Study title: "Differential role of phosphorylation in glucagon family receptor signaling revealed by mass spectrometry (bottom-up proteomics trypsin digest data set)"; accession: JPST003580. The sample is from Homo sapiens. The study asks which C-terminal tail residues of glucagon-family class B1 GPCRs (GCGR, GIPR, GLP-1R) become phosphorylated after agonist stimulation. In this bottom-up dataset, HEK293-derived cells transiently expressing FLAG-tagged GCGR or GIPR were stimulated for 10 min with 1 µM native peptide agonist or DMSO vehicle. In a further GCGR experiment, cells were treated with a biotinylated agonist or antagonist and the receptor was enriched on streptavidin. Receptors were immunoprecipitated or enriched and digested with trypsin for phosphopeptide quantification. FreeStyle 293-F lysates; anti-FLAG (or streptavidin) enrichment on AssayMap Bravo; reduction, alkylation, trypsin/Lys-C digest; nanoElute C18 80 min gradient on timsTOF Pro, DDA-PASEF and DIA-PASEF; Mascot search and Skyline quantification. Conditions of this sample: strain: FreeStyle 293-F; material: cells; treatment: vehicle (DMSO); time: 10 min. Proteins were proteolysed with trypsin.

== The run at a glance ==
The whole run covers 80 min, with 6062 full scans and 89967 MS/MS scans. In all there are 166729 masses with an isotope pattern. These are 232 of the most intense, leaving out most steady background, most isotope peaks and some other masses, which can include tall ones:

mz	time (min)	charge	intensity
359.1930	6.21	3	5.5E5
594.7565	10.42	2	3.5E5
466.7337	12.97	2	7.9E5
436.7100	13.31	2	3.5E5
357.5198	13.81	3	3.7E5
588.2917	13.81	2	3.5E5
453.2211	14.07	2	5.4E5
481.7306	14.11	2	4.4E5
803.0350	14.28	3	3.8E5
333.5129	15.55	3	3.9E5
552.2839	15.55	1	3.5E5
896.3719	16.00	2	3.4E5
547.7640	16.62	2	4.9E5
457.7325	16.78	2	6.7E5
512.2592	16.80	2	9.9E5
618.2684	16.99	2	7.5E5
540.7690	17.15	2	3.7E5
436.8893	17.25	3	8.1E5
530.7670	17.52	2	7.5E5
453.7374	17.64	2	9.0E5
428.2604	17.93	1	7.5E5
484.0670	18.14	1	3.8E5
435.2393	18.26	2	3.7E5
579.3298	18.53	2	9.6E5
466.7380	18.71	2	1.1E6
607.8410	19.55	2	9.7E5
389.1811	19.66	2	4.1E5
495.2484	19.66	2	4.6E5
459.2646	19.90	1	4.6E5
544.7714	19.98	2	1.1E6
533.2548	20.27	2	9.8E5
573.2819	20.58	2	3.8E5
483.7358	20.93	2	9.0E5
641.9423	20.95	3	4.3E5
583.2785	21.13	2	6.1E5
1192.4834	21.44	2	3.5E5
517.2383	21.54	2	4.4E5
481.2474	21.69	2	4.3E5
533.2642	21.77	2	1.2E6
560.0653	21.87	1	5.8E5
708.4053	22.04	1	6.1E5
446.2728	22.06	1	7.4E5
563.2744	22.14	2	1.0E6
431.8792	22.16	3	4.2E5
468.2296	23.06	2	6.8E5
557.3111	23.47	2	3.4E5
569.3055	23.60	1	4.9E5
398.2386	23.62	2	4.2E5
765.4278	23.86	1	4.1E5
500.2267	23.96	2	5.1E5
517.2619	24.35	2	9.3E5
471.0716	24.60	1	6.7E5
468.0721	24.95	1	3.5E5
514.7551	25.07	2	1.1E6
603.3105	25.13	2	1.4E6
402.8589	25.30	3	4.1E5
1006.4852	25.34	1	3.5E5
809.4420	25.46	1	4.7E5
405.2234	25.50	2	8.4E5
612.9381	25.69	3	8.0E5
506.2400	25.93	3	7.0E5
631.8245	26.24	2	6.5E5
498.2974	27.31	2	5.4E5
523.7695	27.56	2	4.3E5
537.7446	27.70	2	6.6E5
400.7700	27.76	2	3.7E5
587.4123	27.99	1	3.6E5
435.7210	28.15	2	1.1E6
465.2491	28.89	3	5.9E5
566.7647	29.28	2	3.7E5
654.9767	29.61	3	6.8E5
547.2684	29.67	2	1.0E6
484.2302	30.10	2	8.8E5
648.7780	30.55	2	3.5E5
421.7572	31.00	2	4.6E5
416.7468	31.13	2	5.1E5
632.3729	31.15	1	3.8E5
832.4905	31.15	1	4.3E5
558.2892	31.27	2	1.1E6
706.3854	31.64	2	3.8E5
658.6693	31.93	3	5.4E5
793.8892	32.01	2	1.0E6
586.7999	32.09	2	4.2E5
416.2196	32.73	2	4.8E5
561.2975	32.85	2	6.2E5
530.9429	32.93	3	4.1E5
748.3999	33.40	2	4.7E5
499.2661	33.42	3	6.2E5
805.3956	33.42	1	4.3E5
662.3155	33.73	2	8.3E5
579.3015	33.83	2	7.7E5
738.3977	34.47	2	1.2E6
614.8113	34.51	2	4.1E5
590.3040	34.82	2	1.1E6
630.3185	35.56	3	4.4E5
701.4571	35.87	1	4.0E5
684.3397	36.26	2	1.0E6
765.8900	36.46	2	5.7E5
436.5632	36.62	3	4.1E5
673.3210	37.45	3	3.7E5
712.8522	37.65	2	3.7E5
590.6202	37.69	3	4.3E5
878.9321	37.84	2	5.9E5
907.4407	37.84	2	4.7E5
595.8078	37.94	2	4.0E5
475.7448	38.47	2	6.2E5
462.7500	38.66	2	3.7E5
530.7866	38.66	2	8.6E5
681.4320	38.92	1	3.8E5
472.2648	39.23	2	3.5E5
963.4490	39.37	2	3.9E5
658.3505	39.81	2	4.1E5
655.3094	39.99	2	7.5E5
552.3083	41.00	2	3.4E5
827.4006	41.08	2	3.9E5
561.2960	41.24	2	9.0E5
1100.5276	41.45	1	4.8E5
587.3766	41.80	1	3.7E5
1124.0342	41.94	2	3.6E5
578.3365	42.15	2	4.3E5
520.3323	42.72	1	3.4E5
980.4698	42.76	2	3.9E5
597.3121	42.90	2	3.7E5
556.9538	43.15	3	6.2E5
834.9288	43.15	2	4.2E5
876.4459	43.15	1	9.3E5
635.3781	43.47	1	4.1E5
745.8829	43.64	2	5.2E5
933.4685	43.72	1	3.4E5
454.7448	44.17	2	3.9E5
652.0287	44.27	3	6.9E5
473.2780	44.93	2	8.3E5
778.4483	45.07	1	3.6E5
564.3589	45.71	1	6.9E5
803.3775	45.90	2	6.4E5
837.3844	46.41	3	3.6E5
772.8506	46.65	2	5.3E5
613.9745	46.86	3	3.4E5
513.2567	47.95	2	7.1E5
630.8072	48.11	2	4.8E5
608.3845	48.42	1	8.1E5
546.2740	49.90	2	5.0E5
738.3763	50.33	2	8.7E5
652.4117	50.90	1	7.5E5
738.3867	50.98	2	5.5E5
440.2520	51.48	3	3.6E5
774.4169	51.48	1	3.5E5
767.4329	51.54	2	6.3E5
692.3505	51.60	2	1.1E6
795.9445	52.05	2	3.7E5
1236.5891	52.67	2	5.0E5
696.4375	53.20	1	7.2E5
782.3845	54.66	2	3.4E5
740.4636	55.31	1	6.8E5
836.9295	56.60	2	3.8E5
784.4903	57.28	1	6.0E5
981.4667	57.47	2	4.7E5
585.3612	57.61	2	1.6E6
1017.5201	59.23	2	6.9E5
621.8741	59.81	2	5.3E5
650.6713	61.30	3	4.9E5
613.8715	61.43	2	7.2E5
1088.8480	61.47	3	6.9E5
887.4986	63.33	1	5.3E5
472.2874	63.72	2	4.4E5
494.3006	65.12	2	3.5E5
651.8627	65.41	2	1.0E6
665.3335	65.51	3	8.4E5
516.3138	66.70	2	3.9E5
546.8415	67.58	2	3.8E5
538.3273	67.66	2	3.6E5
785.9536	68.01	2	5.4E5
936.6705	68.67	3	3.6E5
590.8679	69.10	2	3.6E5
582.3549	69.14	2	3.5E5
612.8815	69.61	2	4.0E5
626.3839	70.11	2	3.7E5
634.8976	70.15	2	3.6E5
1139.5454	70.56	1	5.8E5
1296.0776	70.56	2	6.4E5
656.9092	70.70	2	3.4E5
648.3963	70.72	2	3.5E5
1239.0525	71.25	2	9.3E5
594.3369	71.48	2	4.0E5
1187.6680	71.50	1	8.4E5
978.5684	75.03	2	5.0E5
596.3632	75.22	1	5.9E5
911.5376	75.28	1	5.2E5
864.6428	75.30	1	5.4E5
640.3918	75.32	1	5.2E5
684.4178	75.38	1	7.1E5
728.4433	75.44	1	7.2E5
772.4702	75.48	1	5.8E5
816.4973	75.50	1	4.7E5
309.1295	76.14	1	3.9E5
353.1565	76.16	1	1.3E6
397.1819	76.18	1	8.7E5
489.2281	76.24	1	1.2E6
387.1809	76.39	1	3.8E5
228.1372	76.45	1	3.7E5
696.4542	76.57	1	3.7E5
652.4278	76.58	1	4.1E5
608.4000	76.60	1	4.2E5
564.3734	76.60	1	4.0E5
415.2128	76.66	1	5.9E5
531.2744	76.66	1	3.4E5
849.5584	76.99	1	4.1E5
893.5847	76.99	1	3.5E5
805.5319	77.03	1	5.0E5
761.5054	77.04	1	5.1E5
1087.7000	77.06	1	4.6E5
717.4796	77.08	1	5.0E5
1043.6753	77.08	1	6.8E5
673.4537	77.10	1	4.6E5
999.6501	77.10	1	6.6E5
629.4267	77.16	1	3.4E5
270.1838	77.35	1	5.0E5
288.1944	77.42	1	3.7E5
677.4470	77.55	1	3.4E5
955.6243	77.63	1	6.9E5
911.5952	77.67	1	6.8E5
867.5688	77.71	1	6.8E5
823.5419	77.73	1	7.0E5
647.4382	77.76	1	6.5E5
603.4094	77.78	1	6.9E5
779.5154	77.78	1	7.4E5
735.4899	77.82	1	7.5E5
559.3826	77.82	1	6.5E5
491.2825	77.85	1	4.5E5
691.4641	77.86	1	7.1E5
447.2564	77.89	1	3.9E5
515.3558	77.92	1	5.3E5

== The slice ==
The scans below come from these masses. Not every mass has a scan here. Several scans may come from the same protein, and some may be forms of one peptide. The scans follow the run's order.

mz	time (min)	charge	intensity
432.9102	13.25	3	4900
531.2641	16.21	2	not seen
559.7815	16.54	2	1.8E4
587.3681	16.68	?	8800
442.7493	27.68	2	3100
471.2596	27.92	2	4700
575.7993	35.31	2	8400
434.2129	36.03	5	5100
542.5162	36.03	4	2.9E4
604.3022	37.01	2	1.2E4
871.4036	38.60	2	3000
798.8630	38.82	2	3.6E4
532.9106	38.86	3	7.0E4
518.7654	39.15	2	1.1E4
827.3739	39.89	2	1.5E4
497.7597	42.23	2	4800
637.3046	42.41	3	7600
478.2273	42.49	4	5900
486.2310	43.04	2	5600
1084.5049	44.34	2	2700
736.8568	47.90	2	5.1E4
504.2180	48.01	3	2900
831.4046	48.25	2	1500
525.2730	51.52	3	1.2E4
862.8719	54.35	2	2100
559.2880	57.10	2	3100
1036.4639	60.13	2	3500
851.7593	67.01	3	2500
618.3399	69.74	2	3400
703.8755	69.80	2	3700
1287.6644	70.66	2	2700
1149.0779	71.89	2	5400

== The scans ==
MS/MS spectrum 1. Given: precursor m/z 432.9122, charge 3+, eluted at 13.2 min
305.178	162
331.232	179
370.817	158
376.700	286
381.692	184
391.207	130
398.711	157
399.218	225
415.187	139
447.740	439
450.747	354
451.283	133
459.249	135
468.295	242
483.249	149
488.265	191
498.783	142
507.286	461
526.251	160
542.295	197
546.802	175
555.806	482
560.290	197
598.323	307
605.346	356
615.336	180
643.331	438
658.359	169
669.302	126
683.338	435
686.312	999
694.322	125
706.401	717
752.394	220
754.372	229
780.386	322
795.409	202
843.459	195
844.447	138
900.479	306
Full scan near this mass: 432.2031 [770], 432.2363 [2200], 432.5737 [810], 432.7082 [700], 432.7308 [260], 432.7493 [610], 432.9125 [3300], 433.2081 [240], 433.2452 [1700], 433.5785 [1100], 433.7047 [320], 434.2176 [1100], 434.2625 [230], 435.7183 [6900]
Possible identities:
1) SVPLGHTHHLAK: almost certain, 99%
Annotation: y3 331.232; y8++ 450.747; internal HHLA 459.249; y4 468.295; y9++ 507.286; y10-H2O++ 546.802; y10++ 555.806; y5 605.346; internal PLGHTH 643.331; y6 706.401; y7 843.459; y8 900.479

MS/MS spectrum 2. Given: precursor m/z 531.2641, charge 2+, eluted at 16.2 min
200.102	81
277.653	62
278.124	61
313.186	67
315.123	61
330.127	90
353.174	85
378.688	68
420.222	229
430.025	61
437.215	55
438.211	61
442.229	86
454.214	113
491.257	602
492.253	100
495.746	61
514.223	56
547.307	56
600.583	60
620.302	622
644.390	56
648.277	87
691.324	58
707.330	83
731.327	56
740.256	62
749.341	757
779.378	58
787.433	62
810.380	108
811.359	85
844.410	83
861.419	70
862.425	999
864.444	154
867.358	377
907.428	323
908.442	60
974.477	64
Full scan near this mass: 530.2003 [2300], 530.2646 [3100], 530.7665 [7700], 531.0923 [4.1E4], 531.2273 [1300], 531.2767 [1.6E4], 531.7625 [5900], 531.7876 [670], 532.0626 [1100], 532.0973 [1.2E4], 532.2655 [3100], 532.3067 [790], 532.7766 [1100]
Possible identities:
1) AQLEEASSAR: almost certain, 99%
Annotation: b2 200.102; b3 313.186; internal EEA 330.127; y4 420.222; b4 442.229; y5 491.257; y9++ 495.746; y6 620.302; y7-H2O 731.327; y7 749.341; y8-H2O 844.410; y8 862.425

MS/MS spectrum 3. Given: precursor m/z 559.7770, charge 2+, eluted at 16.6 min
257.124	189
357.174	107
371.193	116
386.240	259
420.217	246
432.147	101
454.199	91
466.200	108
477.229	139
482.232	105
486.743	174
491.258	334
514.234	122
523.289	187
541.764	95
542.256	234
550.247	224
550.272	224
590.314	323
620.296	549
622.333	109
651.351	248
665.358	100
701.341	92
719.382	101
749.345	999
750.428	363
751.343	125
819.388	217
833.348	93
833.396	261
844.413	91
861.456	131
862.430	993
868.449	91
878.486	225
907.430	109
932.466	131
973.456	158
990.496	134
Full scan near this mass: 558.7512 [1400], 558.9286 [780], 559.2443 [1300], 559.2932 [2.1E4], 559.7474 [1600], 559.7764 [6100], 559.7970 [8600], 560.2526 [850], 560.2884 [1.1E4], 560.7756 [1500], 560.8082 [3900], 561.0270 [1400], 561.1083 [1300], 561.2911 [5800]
Compared with scan 2, the neutral mass is about 57.03 Da heavier. Recurring here: that scan's y4, y5, y6, y7 and y8. Moved by the same mass: scan 2's b2 to 257.124.
Possible identities:
1) (+57.02)-AQLEEASSAR: highly likely, 85%
Annotation: b2 257.124; internal QLE 371.193; y4 420.217; b4-NH3 482.232; y9-H2O++ 486.743; y5 491.258; y6 620.296; y7 749.345; y8-H2O 844.413; y8 862.430; y9-NH3 973.456; y9 990.496

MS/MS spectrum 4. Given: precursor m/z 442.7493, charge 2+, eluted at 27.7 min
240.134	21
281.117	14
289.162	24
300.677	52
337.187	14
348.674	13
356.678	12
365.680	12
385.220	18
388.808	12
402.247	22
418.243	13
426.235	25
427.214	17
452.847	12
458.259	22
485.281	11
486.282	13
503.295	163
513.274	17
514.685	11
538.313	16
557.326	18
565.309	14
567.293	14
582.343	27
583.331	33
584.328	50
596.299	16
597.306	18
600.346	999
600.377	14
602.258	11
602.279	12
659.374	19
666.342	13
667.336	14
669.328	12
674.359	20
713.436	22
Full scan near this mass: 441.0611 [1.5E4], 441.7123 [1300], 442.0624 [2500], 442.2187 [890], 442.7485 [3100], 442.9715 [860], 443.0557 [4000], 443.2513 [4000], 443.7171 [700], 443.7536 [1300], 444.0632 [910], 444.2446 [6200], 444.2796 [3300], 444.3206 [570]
Possible identities:
1) GNIPTLNR: almost certain, 99%
Annotation: y2 289.162; y5++ 300.677; y3-NH3 385.220; y3 402.247; internal NIPT 426.235; y4-H2O 485.281; y4 503.295; y5 600.346; y6 713.436

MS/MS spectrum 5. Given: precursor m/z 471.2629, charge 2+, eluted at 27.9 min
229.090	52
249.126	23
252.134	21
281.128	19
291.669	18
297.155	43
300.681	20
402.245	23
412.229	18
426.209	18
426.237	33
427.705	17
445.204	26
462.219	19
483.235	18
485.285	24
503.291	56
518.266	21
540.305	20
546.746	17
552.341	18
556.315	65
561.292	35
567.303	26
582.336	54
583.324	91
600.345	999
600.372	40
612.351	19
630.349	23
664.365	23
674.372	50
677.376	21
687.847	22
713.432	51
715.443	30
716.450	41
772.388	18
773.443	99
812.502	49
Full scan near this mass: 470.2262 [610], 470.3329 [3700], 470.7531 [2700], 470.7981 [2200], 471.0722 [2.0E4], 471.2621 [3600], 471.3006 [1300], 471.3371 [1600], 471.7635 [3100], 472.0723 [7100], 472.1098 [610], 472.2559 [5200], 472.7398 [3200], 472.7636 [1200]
Against scan 4, this peptide measures about 57.03 Da heavier. The peaks in common include scan 4's y3, y4, y5, y5++ and y6.
Possible identities:
1) (+57.02)-GNIPTLNR: more likely than not, 70%
Annotation: b2 229.090; y5-H2O++ 291.669; y5++ 300.681; y3 402.245; internal NIPT 426.237; y4-H2O 485.285; y4 503.291; y5-H2O 582.336; y5-NH3 583.324; y5 600.345; y6 713.432

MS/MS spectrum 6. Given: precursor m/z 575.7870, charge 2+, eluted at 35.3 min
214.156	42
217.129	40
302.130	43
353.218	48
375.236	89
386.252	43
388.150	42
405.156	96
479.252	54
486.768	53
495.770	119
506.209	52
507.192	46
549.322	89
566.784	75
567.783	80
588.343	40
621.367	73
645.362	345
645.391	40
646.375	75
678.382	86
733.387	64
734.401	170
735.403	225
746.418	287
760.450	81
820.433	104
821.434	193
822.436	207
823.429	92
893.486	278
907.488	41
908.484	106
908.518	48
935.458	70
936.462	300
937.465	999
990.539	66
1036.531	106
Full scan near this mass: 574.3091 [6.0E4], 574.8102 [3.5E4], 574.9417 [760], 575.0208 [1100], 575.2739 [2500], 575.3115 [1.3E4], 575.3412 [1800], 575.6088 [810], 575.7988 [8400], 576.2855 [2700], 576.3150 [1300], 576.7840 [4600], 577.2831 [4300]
Possible identities:
1) C(+57.02)PFTGNVSIR: almost certain, 99%
Annotation: y3 375.236; b3 405.156; y9-H2O++ 486.768; y9++ 495.770; b4 506.209; precursor-H2O++ 566.784; y5 588.343; y6 645.362; y7 746.418; y8 893.486; y9 990.539

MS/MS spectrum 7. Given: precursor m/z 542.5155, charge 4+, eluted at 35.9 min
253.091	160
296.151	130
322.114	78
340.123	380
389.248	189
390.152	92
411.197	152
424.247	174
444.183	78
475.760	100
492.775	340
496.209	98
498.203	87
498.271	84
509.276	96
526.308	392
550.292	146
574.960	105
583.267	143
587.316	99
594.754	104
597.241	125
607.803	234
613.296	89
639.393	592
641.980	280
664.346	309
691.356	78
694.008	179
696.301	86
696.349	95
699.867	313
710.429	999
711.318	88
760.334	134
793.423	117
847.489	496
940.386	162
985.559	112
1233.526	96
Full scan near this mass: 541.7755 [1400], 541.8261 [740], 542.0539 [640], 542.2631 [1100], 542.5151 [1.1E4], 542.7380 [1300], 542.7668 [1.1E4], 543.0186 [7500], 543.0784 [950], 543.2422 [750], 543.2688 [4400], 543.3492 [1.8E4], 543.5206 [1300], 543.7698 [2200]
Possible identities:
1) SGVSDHWALDDHHALHLTR: almost certain, 99%
Annotation: internal DH 253.091; internal SDH-H2O 322.114; internal SDH 340.123; y3 389.248; internal DHH 390.152; y7++ 424.247; y8++ 492.775; y4-NH3 509.276; y4 526.308; y9++ 550.292; y10++ 607.803; y5 639.393; y16+++ 641.980; y11++ 664.346; y12-NH3++ 691.356; y18+++ 694.008; y12++ 699.867; y6 710.429; y7 847.489

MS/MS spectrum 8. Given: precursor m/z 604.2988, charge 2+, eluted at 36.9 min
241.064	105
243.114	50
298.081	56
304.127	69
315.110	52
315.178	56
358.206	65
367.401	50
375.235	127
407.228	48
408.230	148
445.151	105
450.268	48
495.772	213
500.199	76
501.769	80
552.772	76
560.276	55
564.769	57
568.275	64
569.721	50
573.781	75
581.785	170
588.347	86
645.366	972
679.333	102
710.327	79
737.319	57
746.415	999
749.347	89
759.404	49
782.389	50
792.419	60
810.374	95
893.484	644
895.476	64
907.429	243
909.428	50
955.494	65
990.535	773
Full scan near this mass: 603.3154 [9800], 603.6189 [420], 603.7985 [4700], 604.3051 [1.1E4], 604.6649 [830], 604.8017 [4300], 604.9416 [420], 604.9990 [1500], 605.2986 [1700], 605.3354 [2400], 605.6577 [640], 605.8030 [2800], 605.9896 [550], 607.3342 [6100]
Against scan 6, this peptide measures about 57.02 Da heavier. Shared peaks include that scan's y3, y5, y6, y7, y8, y9 and y9++.
Possible identities:
1) (+57.02)-C(+57.02)PFTGNVSIR: highly likely, 90%
Annotation: b2 315.110; y3-NH3 358.206; y3 375.235; y9++ 495.772; y5 588.347; y6 645.366; y7 746.415; y8 893.484; y9 990.535

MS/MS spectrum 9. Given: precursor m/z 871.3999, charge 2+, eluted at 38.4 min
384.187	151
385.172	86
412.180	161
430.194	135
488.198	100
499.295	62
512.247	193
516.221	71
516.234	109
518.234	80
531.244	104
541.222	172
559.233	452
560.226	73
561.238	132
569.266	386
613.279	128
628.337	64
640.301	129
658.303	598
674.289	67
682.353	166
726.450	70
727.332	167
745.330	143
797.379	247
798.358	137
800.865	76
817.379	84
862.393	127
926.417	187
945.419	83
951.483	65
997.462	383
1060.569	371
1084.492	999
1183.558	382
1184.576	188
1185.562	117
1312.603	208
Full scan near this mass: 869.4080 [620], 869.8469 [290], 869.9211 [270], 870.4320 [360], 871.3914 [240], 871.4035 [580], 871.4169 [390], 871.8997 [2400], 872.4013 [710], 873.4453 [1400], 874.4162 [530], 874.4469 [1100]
Possible identities:
1) AATGEEVSAEDLGGADLH: almost certain, 99%
Annotation: y3 384.187; b5-H2O 412.180; b5 430.194; y5 512.247; a6 531.244; b6-H2O 541.222; b6 559.233; y6 569.266; b7-H2O 640.301; b7 658.303; y7 682.353; b8-H2O 727.332; b8 745.330; y8 797.379; b9-H2O 798.358; precursor-H2O++ 862.393; y9 926.417; b10 945.419; y10 997.462; y11 1084.492; y12 1183.558; y13 1312.603

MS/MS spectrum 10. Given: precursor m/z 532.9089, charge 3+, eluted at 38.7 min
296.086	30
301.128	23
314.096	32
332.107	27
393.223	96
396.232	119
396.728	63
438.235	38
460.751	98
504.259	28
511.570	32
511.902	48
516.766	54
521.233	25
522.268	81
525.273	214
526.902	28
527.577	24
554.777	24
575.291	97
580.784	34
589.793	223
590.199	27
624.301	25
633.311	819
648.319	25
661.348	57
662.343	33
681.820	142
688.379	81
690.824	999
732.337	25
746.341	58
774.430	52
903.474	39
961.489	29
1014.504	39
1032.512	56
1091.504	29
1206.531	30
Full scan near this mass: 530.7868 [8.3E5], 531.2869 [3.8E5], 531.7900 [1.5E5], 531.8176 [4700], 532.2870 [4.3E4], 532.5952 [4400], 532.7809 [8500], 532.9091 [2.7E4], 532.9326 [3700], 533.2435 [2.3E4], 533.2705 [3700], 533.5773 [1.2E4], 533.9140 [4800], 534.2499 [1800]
Possible identities:
1) DTDSEEEIREAFR: almost certain, 99%
Annotation: b3-H2O 314.096; b3 332.107; y3 393.223; y6++ 396.232; y7++ 460.751; y4-H2O 504.259; y8-NH3++ 516.766; y4 522.268; y8++ 525.273; precursor-H2O+++ 526.902; y9-H2O++ 580.784; y9++ 589.793; y10-H2O++ 624.301; y10++ 633.311; y5-NH3 661.348; y11-H2O++ 681.820; y11++ 690.824; y12-H2O++ 732.337; y6-NH3 774.430; y7-NH3 903.474; y8-NH3 1032.512

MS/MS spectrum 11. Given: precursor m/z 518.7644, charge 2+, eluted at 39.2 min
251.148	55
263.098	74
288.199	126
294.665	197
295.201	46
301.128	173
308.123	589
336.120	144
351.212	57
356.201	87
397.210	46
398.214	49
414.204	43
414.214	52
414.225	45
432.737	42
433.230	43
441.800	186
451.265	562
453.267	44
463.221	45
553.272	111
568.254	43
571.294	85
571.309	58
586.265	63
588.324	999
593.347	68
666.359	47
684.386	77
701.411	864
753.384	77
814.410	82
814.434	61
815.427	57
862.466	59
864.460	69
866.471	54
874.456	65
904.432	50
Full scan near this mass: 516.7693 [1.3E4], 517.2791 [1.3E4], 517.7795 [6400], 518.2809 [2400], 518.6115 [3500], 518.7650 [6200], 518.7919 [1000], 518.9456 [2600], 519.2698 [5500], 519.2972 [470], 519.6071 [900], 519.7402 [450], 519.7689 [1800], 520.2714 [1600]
Possible identities:
1) (+57.02)-DYLHYIR: more likely than not, 80%
2) D(+57.02)YLHYIR: less likely, 10%
Annotation for the leading candidate: internal LH 251.148; y2 288.199; y4++ 294.665; internal HY 301.128; a2 308.123; b2 336.120; y5++ 351.212; internal YLH 414.214; y6++ 432.737; y3 451.265; b4-H2O 568.254; y4-NH3 571.294; b4 586.265; y4 588.324; y5-NH3 684.386; y5 701.411; y6 864.460

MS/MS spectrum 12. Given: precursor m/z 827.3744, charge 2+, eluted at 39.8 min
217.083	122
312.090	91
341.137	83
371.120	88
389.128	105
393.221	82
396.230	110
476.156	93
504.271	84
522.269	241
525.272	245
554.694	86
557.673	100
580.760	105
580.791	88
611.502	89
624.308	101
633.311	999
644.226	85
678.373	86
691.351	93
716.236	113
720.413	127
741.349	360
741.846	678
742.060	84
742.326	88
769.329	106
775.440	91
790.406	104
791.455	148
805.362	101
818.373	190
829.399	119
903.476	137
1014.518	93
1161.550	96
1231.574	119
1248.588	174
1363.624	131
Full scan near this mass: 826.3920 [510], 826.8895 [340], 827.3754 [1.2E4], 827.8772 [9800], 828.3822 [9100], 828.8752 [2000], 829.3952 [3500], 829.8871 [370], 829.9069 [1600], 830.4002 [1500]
Compared with scan 10, this peptide measures about 57.03 Da heavier. The peaks in common include that scan's y3, y4, y6++, y8++ and y10++. Moved by the same mass: scan 10's b3 to 389.128.
Possible identities:
1) (+57.02)-DTDSEEEIREAFR: more likely than not, 70%
Annotation: internal TD 217.083; b3-H2O 371.120; b3 389.128; y3 393.221; y6++ 396.230; b4 476.156; y4 522.269; y8++ 525.272; y9-H2O++ 580.791; y10-H2O++ 624.308; y10++ 633.311; y5 678.373; b6-H2O 716.236; y12++ 741.349; y6 791.455; precursor-H2O++ 818.373; y7-NH3 903.476; y9-NH3 1161.550; y10-NH3 1248.588; y11-NH3 1363.624

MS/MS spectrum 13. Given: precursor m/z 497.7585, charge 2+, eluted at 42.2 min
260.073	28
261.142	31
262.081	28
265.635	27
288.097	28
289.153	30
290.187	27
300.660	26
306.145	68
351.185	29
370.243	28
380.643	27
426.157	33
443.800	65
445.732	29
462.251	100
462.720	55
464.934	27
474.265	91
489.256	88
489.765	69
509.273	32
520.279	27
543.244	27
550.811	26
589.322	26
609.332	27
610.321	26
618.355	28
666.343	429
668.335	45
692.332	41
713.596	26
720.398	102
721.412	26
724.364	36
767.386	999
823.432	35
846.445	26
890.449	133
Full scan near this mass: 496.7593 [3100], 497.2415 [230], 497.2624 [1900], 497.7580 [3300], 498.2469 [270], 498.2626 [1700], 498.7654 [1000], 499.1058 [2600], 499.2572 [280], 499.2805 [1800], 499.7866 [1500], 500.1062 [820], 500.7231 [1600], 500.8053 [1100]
Possible identities: no peptide assigned

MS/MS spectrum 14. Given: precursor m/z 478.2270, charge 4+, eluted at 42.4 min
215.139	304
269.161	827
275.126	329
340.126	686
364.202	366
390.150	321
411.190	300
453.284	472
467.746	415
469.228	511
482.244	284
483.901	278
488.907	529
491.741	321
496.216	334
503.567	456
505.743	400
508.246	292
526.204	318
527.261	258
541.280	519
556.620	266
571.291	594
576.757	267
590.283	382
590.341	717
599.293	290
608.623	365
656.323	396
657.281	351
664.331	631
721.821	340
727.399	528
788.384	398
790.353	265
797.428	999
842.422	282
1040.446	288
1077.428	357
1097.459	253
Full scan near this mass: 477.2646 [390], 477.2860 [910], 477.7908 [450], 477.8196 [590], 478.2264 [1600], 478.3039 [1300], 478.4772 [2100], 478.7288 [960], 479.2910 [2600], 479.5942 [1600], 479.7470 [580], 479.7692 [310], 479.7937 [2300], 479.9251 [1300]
Compared with scan 7, this peptide measures about 257.15 Da lighter. Moved by the same mass, divided by the ion's charge: scan 7's y4 to 269.161 (y2 here), y6 to 453.284 (y4 here), y7 to 590.341 (y5 here), y8++ to 364.202 (y6++ here), y12++ to 571.291 (y10++ here).
Possible identities:
1) SGVSDHWALDDHHALHL: almost certain, 99%
Annotation: y2 269.161; internal SDH 340.126; y6++ 364.202; internal DHH 390.150; y4 453.284; y12+++ 488.907; internal SDHW 526.204; y10++ 571.291; y5 590.341; y11++ 664.331; y6 727.399; y7 842.422

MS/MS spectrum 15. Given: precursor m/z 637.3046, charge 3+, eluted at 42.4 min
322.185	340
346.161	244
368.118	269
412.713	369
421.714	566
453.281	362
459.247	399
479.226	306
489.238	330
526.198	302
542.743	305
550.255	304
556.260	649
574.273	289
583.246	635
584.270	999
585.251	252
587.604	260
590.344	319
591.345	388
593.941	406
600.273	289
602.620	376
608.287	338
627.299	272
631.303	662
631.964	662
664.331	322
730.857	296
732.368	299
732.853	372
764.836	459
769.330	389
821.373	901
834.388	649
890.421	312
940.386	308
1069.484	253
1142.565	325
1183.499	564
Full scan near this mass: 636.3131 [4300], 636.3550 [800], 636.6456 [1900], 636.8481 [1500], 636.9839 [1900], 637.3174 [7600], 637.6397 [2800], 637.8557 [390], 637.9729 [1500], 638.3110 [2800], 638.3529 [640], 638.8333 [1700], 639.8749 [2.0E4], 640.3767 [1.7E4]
Same neutral mass as scan 14, in a different charge state and at about the same time. The peaks in common include scan 14's y4, y5 and y11++.
Possible identities:
1) SGVSDHWALDDHHALHL: almost certain, 99%
Annotation: internal HAL 322.185; internal HHA 346.161; internal DDH 368.118; y7-H2O++ 412.713; y7++ 421.714; y4 453.281; internal HHAL 459.247; y8++ 479.226; y14+++ 556.260; b6 583.246; y5 590.344; y16+++ 608.287; precursor-H2O+++ 631.303; y11++ 664.331; y12++ 732.853; b14++ 764.836; b7 769.330; b15++ 821.373; b11 1183.499

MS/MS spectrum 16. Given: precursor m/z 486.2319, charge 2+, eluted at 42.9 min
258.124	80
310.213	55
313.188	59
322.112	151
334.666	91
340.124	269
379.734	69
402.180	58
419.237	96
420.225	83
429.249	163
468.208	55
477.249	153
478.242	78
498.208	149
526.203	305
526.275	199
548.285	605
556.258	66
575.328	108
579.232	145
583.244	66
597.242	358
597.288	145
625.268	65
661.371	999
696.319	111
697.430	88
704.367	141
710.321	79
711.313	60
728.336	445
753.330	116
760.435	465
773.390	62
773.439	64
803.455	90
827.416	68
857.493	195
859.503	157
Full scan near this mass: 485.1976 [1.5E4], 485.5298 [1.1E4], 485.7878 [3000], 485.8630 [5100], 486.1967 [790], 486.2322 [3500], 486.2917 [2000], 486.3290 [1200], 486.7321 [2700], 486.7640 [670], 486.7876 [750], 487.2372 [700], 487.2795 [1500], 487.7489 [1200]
Possible identities:
1) SGVSDHWAL: highly likely, 85%
Annotation: y4 526.275; b6 583.244; y6-H2O 710.321; y6 728.336; y7 827.416

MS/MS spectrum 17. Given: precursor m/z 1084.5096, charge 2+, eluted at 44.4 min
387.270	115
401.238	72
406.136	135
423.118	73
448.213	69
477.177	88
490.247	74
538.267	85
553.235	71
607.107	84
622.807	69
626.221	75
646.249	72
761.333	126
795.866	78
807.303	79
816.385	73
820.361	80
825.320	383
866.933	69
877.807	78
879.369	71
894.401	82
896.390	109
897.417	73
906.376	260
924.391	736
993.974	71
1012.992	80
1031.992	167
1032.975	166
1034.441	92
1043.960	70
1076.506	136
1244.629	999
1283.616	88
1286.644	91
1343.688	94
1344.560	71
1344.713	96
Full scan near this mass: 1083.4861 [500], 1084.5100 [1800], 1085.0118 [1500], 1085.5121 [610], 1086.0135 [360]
Possible identities:
1) GSC(+57.02)TAGGAYVPAM(+15.99)ADENIIVR: highly likely, 90%
Annotation: y3 387.270; b4 406.136; b5 477.177; y11++ 622.807; b9-H2O 807.303; b9 825.320; a10 896.390; b10-H2O 906.376; b10 924.391; y11 1244.629; y12 1343.688

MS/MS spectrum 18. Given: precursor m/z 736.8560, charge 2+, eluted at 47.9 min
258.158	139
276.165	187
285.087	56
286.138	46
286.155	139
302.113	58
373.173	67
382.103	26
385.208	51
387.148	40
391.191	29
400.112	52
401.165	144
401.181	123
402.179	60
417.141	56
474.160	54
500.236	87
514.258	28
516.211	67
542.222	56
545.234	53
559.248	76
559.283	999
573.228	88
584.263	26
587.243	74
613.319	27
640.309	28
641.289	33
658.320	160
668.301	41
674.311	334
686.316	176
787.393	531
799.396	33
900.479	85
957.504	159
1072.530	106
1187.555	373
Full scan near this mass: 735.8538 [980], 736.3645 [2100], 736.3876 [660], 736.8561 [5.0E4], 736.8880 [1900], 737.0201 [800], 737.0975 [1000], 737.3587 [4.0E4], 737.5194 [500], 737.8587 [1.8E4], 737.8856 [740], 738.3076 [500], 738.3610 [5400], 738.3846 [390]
Possible identities:
1) VWDDGIIDPADTR: almost certain, 99%
Annotation: a2 258.158; y2 276.165; internal DGI 286.138; b2 286.155; internal WD 302.113; y3 391.191; internal DDGI 401.165; b3 401.181; internal WDD 417.141; internal WDDG 474.160; b4 516.211; a5 545.234; y5 559.283; b5 573.228; a6 658.320; b6-H2O 668.301; y6 674.311; b6 686.316; y7 787.393; b7 799.396; y8 900.479; y9 957.504; y10 1072.530; y11 1187.555

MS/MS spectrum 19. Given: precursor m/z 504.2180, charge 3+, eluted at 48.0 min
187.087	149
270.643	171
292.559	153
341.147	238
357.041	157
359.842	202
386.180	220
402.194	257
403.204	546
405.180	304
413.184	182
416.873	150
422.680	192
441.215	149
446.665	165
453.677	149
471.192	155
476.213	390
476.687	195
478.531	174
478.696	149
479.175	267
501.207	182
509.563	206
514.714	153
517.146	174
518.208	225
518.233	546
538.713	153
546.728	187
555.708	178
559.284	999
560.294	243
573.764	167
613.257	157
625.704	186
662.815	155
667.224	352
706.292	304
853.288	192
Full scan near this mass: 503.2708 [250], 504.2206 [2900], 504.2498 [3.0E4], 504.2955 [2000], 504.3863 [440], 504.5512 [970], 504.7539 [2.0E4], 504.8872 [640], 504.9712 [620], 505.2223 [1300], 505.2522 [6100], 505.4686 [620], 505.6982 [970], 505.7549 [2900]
Possible identities:
1) VWDDGIIDPADTR with a calcium ion in place of two protons (+37.947 Da) (unlocalised): less likely, 25%
Annotation: y10-H2O++ 546.728; y5 559.284; y11++ 613.257; y12++ 706.292

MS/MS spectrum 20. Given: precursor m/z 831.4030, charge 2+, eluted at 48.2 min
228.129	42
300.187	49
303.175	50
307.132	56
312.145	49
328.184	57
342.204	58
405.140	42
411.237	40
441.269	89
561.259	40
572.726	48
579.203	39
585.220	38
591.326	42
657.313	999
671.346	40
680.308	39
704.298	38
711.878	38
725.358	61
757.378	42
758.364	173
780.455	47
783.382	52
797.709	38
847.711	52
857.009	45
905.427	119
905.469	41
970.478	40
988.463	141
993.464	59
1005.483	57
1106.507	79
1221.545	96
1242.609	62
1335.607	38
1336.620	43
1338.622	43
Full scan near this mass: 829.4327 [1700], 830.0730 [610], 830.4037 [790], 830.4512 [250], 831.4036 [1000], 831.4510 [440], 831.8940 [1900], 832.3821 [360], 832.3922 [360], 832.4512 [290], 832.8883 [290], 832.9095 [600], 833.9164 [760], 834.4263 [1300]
Possible identities:
1) DVLLDNSFTPPC(+57.02)QR: almost certain, 99%
Annotation: a3 300.187; y2 303.175; b3 328.184; internal LLD 342.204; b4 441.269; y5 657.313; b7 757.378; y6 758.364; y7 905.427; b9-NH3 988.463; b9 1005.483; y9 1106.507; y10 1221.545

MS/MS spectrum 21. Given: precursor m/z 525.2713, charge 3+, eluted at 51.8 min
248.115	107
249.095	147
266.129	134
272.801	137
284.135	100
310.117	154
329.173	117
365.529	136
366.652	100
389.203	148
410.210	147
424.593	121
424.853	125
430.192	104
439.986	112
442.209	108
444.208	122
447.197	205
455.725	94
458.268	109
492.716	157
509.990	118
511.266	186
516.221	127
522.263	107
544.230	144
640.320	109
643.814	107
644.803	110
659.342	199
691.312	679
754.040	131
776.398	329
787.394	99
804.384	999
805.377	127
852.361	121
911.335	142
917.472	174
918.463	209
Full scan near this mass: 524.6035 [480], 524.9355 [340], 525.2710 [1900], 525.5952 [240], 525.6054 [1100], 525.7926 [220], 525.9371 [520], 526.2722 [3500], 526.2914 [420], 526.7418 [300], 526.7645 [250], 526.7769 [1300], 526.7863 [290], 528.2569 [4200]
Possible identities:
1) EREEFLIPIYHQ: almost certain, 99%
Annotation: y2 284.135; y5++ 329.173; y3 447.197; internal PIYH 511.266; b4 544.230; y5-NH3 640.320; b5 691.312; a6 776.398; b6 804.384; b7 917.472

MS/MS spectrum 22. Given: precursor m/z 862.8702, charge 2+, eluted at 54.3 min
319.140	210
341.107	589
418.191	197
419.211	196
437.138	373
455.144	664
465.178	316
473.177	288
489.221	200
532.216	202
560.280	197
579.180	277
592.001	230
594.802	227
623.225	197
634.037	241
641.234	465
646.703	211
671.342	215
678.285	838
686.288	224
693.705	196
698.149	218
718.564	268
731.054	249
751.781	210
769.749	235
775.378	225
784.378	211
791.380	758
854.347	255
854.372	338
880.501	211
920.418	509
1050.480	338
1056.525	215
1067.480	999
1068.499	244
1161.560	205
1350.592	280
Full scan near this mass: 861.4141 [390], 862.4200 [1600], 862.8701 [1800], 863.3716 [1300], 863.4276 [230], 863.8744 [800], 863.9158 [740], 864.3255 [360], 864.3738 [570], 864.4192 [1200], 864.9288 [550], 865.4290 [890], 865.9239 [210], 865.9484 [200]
Possible identities:
1) GNEGNWFEIEMNER: highly likely, 90%
Annotation: b4-NH3 341.107; b5-NH3 455.144; y4-NH3 532.216; b6-NH3 641.234; y5 678.285; y6 791.380; precursor-NH3++ 854.347; y7 920.418; y8 1067.480; y10-NH3 1350.592

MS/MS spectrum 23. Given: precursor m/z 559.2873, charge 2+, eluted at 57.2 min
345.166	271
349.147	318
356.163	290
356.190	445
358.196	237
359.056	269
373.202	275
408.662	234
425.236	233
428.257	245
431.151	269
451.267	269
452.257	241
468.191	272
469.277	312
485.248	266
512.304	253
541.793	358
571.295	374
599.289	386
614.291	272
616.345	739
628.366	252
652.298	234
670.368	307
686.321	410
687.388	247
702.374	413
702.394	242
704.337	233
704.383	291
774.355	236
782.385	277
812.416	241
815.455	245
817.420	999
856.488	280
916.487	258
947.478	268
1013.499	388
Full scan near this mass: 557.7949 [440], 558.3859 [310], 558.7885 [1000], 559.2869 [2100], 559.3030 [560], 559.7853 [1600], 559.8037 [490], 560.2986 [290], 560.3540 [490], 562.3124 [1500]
Possible identities:
1) NSVSNFLHSL: almost certain, 99%
Annotation: y3 356.190; y4-H2O 451.267; y4 469.277; internal FLHS 485.248; y5 616.345; y7 817.420; y8 916.487

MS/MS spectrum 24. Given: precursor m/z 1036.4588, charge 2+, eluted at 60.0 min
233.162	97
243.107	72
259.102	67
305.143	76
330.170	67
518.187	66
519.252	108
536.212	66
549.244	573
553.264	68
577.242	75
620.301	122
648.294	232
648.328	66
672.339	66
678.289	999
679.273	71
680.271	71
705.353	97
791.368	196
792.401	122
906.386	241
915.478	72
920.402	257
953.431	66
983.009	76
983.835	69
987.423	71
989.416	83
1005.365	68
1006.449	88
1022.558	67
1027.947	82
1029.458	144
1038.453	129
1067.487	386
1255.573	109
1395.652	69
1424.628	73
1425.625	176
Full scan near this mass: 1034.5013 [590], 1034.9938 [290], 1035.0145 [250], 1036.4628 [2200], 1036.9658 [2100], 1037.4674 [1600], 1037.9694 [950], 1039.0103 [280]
Relative to scan 22, the neutral mass is about 347.18 Da heavier. Recurring here: scan 22's y5, y6, y7 and y8.
Possible identities:
1) FISGNEGNWFEIEMNER: almost certain, 99%
Annotation: a2 233.162; internal SGN 259.102; b5 519.252; y4 549.244; internal NWFE 577.242; a6 620.301; b6 648.294; y5 678.289; y6 791.368; y15++ 906.386; y7 920.402; b9-H2O 987.423; precursor-NH3++ 1027.947; y8 1067.487; y11 1424.628

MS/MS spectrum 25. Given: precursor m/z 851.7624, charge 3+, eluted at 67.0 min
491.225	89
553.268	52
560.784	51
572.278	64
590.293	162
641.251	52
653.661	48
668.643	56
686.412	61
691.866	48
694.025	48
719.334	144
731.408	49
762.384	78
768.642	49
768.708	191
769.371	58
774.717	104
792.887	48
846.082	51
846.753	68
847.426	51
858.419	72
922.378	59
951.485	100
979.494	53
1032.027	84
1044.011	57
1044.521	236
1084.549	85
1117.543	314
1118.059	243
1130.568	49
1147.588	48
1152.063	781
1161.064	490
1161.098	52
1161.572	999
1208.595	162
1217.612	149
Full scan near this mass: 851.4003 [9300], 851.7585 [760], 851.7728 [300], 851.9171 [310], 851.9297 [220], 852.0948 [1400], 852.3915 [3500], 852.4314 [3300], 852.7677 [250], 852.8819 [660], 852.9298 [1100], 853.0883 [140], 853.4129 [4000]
Possible identities:
1) TFNQVEIKPEMIGHYLGEFSIT: highly likely, 90%
Annotation: b4 491.225; y10-H2O++ 553.268; b5-H2O 572.278; b5 590.293; b6 719.334; precursor-NH3+++ 846.082; b17++ 979.494; y18++ 1032.027; b18++ 1044.011; b19++ 1117.543; b20-H2O++ 1152.063; b20++ 1161.064; b20++ 13C 1161.572; b21-H2O++ 1208.595; b21++ 1217.612

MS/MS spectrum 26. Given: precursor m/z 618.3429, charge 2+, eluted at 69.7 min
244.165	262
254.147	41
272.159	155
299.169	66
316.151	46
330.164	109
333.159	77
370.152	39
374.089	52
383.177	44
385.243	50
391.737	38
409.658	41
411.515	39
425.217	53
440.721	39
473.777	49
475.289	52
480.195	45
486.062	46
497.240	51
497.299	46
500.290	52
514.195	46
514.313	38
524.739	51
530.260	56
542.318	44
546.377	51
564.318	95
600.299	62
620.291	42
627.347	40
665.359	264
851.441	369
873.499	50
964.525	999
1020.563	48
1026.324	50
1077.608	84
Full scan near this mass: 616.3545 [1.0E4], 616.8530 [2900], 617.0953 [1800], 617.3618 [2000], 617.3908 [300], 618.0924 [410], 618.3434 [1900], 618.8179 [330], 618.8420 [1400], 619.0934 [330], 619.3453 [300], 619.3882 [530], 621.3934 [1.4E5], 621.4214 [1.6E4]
Possible identities:
1) (+57.02)-TLLWTELFR: more likely than not, 80%
Annotation: a2 244.165; b2-H2O 254.147; b2 272.159; b3 385.243; internal LWTE 530.260; y4 564.318; y5 665.359; y6 851.441; y7 964.525; y8 1077.608

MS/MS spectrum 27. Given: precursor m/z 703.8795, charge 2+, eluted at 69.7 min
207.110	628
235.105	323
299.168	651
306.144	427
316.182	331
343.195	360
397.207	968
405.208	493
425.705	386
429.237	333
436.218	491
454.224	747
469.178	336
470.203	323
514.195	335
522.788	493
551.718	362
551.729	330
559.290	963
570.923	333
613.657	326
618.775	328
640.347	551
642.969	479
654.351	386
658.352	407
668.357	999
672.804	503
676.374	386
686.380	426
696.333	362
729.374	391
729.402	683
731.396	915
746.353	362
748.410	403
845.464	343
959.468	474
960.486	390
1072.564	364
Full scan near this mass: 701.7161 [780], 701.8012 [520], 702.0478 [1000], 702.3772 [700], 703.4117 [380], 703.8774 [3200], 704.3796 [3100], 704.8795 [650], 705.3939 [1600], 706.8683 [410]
Possible identities:
1) SFAVGTLAETIQGL: more likely than not, 70%
Annotation: a2 207.110; b2 235.105; y3-H2O 299.168; b3 306.144; internal TIQ 343.195; b4 405.208; b7-H2O 658.352; b7 676.374; b8-H2O 729.402; y7 731.396; b10-H2O 959.468; b11-H2O 1072.564

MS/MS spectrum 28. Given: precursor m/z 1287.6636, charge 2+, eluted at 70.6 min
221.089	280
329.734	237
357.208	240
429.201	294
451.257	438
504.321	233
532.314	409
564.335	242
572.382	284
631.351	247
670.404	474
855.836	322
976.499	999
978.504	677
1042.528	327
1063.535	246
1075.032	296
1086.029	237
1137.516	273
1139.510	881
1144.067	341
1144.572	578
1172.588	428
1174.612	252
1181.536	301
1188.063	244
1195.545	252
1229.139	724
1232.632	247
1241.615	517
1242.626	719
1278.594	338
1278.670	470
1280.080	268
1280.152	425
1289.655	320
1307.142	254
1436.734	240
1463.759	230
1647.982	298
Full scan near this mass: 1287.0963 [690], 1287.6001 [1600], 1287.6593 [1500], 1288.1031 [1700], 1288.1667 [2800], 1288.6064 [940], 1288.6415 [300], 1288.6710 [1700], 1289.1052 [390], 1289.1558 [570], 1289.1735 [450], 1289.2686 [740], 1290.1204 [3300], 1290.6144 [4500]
Possible identities:
1) KLDVTIEPSEEPLFPADELYGIV: highly likely, 90%
Annotation: b3 357.208; y4 451.257; y5 564.335; b6 670.404; y9 976.499; b20++ 1144.067; b20++ 13C 1144.572; b21++ 1172.588; b22++ 1229.139; b11 1241.615; b11 13C 1242.626; precursor-H2O++ 1278.670

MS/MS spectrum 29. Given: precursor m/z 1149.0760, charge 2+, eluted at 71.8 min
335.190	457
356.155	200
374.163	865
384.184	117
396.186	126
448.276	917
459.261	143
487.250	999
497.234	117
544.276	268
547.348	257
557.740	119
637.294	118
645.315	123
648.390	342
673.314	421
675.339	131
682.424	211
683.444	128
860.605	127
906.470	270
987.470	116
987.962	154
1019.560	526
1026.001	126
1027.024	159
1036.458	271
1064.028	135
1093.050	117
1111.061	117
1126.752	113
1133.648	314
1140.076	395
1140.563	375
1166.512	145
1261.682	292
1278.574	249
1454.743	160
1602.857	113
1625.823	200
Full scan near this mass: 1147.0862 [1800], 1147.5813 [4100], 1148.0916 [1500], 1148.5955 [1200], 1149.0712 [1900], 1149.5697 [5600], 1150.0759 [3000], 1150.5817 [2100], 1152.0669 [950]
Possible identities:
1) (+57.02)-TSQIGESFEEILEETVISTK: more likely than not, 75%
Annotation: y3 335.190; b3-H2O 356.155; b3 374.163; y4 448.276; b4 487.250; b5 544.276; y5 547.348; a6 645.315; y6 648.390; b6 673.314; y8 906.470; y9 1019.560; b9 1036.458; precursor-H2O++ 1140.076; precursor-NH3++ 1140.563; y11 1261.682; b11 1278.574

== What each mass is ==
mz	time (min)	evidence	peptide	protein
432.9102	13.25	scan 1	SVPLGHTHHLAK	IPO4
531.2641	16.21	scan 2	AQLEEASSAR	INA
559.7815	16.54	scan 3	(+57.02)-AQLEEASSAR	INA
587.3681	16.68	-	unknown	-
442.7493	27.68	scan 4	GNIPTLNR	ACACA
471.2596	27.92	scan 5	(+57.02)-GNIPTLNR (uncertain)	ACACA, if the peptide is right
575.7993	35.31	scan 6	C(+57.02)PFTGNVSIR	RPS11
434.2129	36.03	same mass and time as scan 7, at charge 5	SGVSDHWALDDHHALHLTR	MCCC2
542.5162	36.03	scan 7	SGVSDHWALDDHHALHLTR	MCCC2
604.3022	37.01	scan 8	(+57.02)-C(+57.02)PFTGNVSIR	RPS11
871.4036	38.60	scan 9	AATGEEVSAEDLGGADLH	MCCC2
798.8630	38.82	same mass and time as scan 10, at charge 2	DTDSEEEIREAFR	CALM1
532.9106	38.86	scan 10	DTDSEEEIREAFR	CALM1
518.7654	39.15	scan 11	(+57.02)-DYLHYIR (site uncertain)	RPS11
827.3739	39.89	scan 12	(+57.02)-DTDSEEEIREAFR (uncertain)	CALM1, if the peptide is right
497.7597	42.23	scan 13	unknown	-
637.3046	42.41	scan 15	SGVSDHWALDDHHALHL	MCCC2
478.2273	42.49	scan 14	SGVSDHWALDDHHALHL	MCCC2
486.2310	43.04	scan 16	SGVSDHWAL	MCCC2
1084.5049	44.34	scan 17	GSC(+57.02)TAGGAYVPAM(+15.99)ADENIIVR	MCCC2
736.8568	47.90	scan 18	VWDDGIIDPADTR	MCCC2
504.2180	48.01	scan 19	VWDDGIIDPADTR plus a calcium ion in place of two protons (+37.947 Da), site not determined (only a guess)	MCCC2, if the peptide is right
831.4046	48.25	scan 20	DVLLDNSFTPPC(+57.02)QR	ACACA
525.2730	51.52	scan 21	EREEFLIPIYHQ	ACACA
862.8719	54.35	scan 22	GNEGNWFEIEMNER	DSG1, a contaminant
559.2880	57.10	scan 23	NSVSNFLHSL	ACACA
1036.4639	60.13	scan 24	FISGNEGNWFEIEMNER	DSG1, a contaminant
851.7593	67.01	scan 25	TFNQVEIKPEMIGHYLGEFSIT	RPS15
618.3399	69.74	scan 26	(+57.02)-TLLWTELFR (uncertain)	NDUFS8, if the peptide is right
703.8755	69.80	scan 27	SFAVGTLAETIQGL (uncertain)	IPO4, if the peptide is right
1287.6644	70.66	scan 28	KLDVTIEPSEEPLFPADELYGIV	MCCC2
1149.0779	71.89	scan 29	(+57.02)-TSQIGESFEEILEETVISTK (uncertain)	INA, if the peptide is right

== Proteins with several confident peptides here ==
- Scans 4, 20, 21 and 23: 4 peptides of Acetyl-CoA carboxylase 1 (ACACA, Q13085). These scans cover residues 646-655, 1192-1199, 1219-1232 and 2170-2181 of its 2346 residues. Scan 5 may belong here too.
- Scans 6, 8 and 11: 2 peptides of Small ribosomal subunit protein uS17 (RPS11, P62280). These scans cover residues 60-69 and 91-97 of its 158 residues.
- Scans 7, 9, 14, 15, 16, 17, 18 and 28: 7 peptides of Methylcrotonoyl-CoA carboxylase beta chain, mitochondrial (MCCC2, Q9HCC0). These scans cover residues 214-234, 249-266, 270-288, 299-321 and 526-538 of its 563 residues. Scan 19 may belong here too.
- Scans 22 and 24: 2 peptides of Desmoglein-1 (DSG1, Q02413), a common contaminant. These scans cover residues 309-325 of its 1049 residues.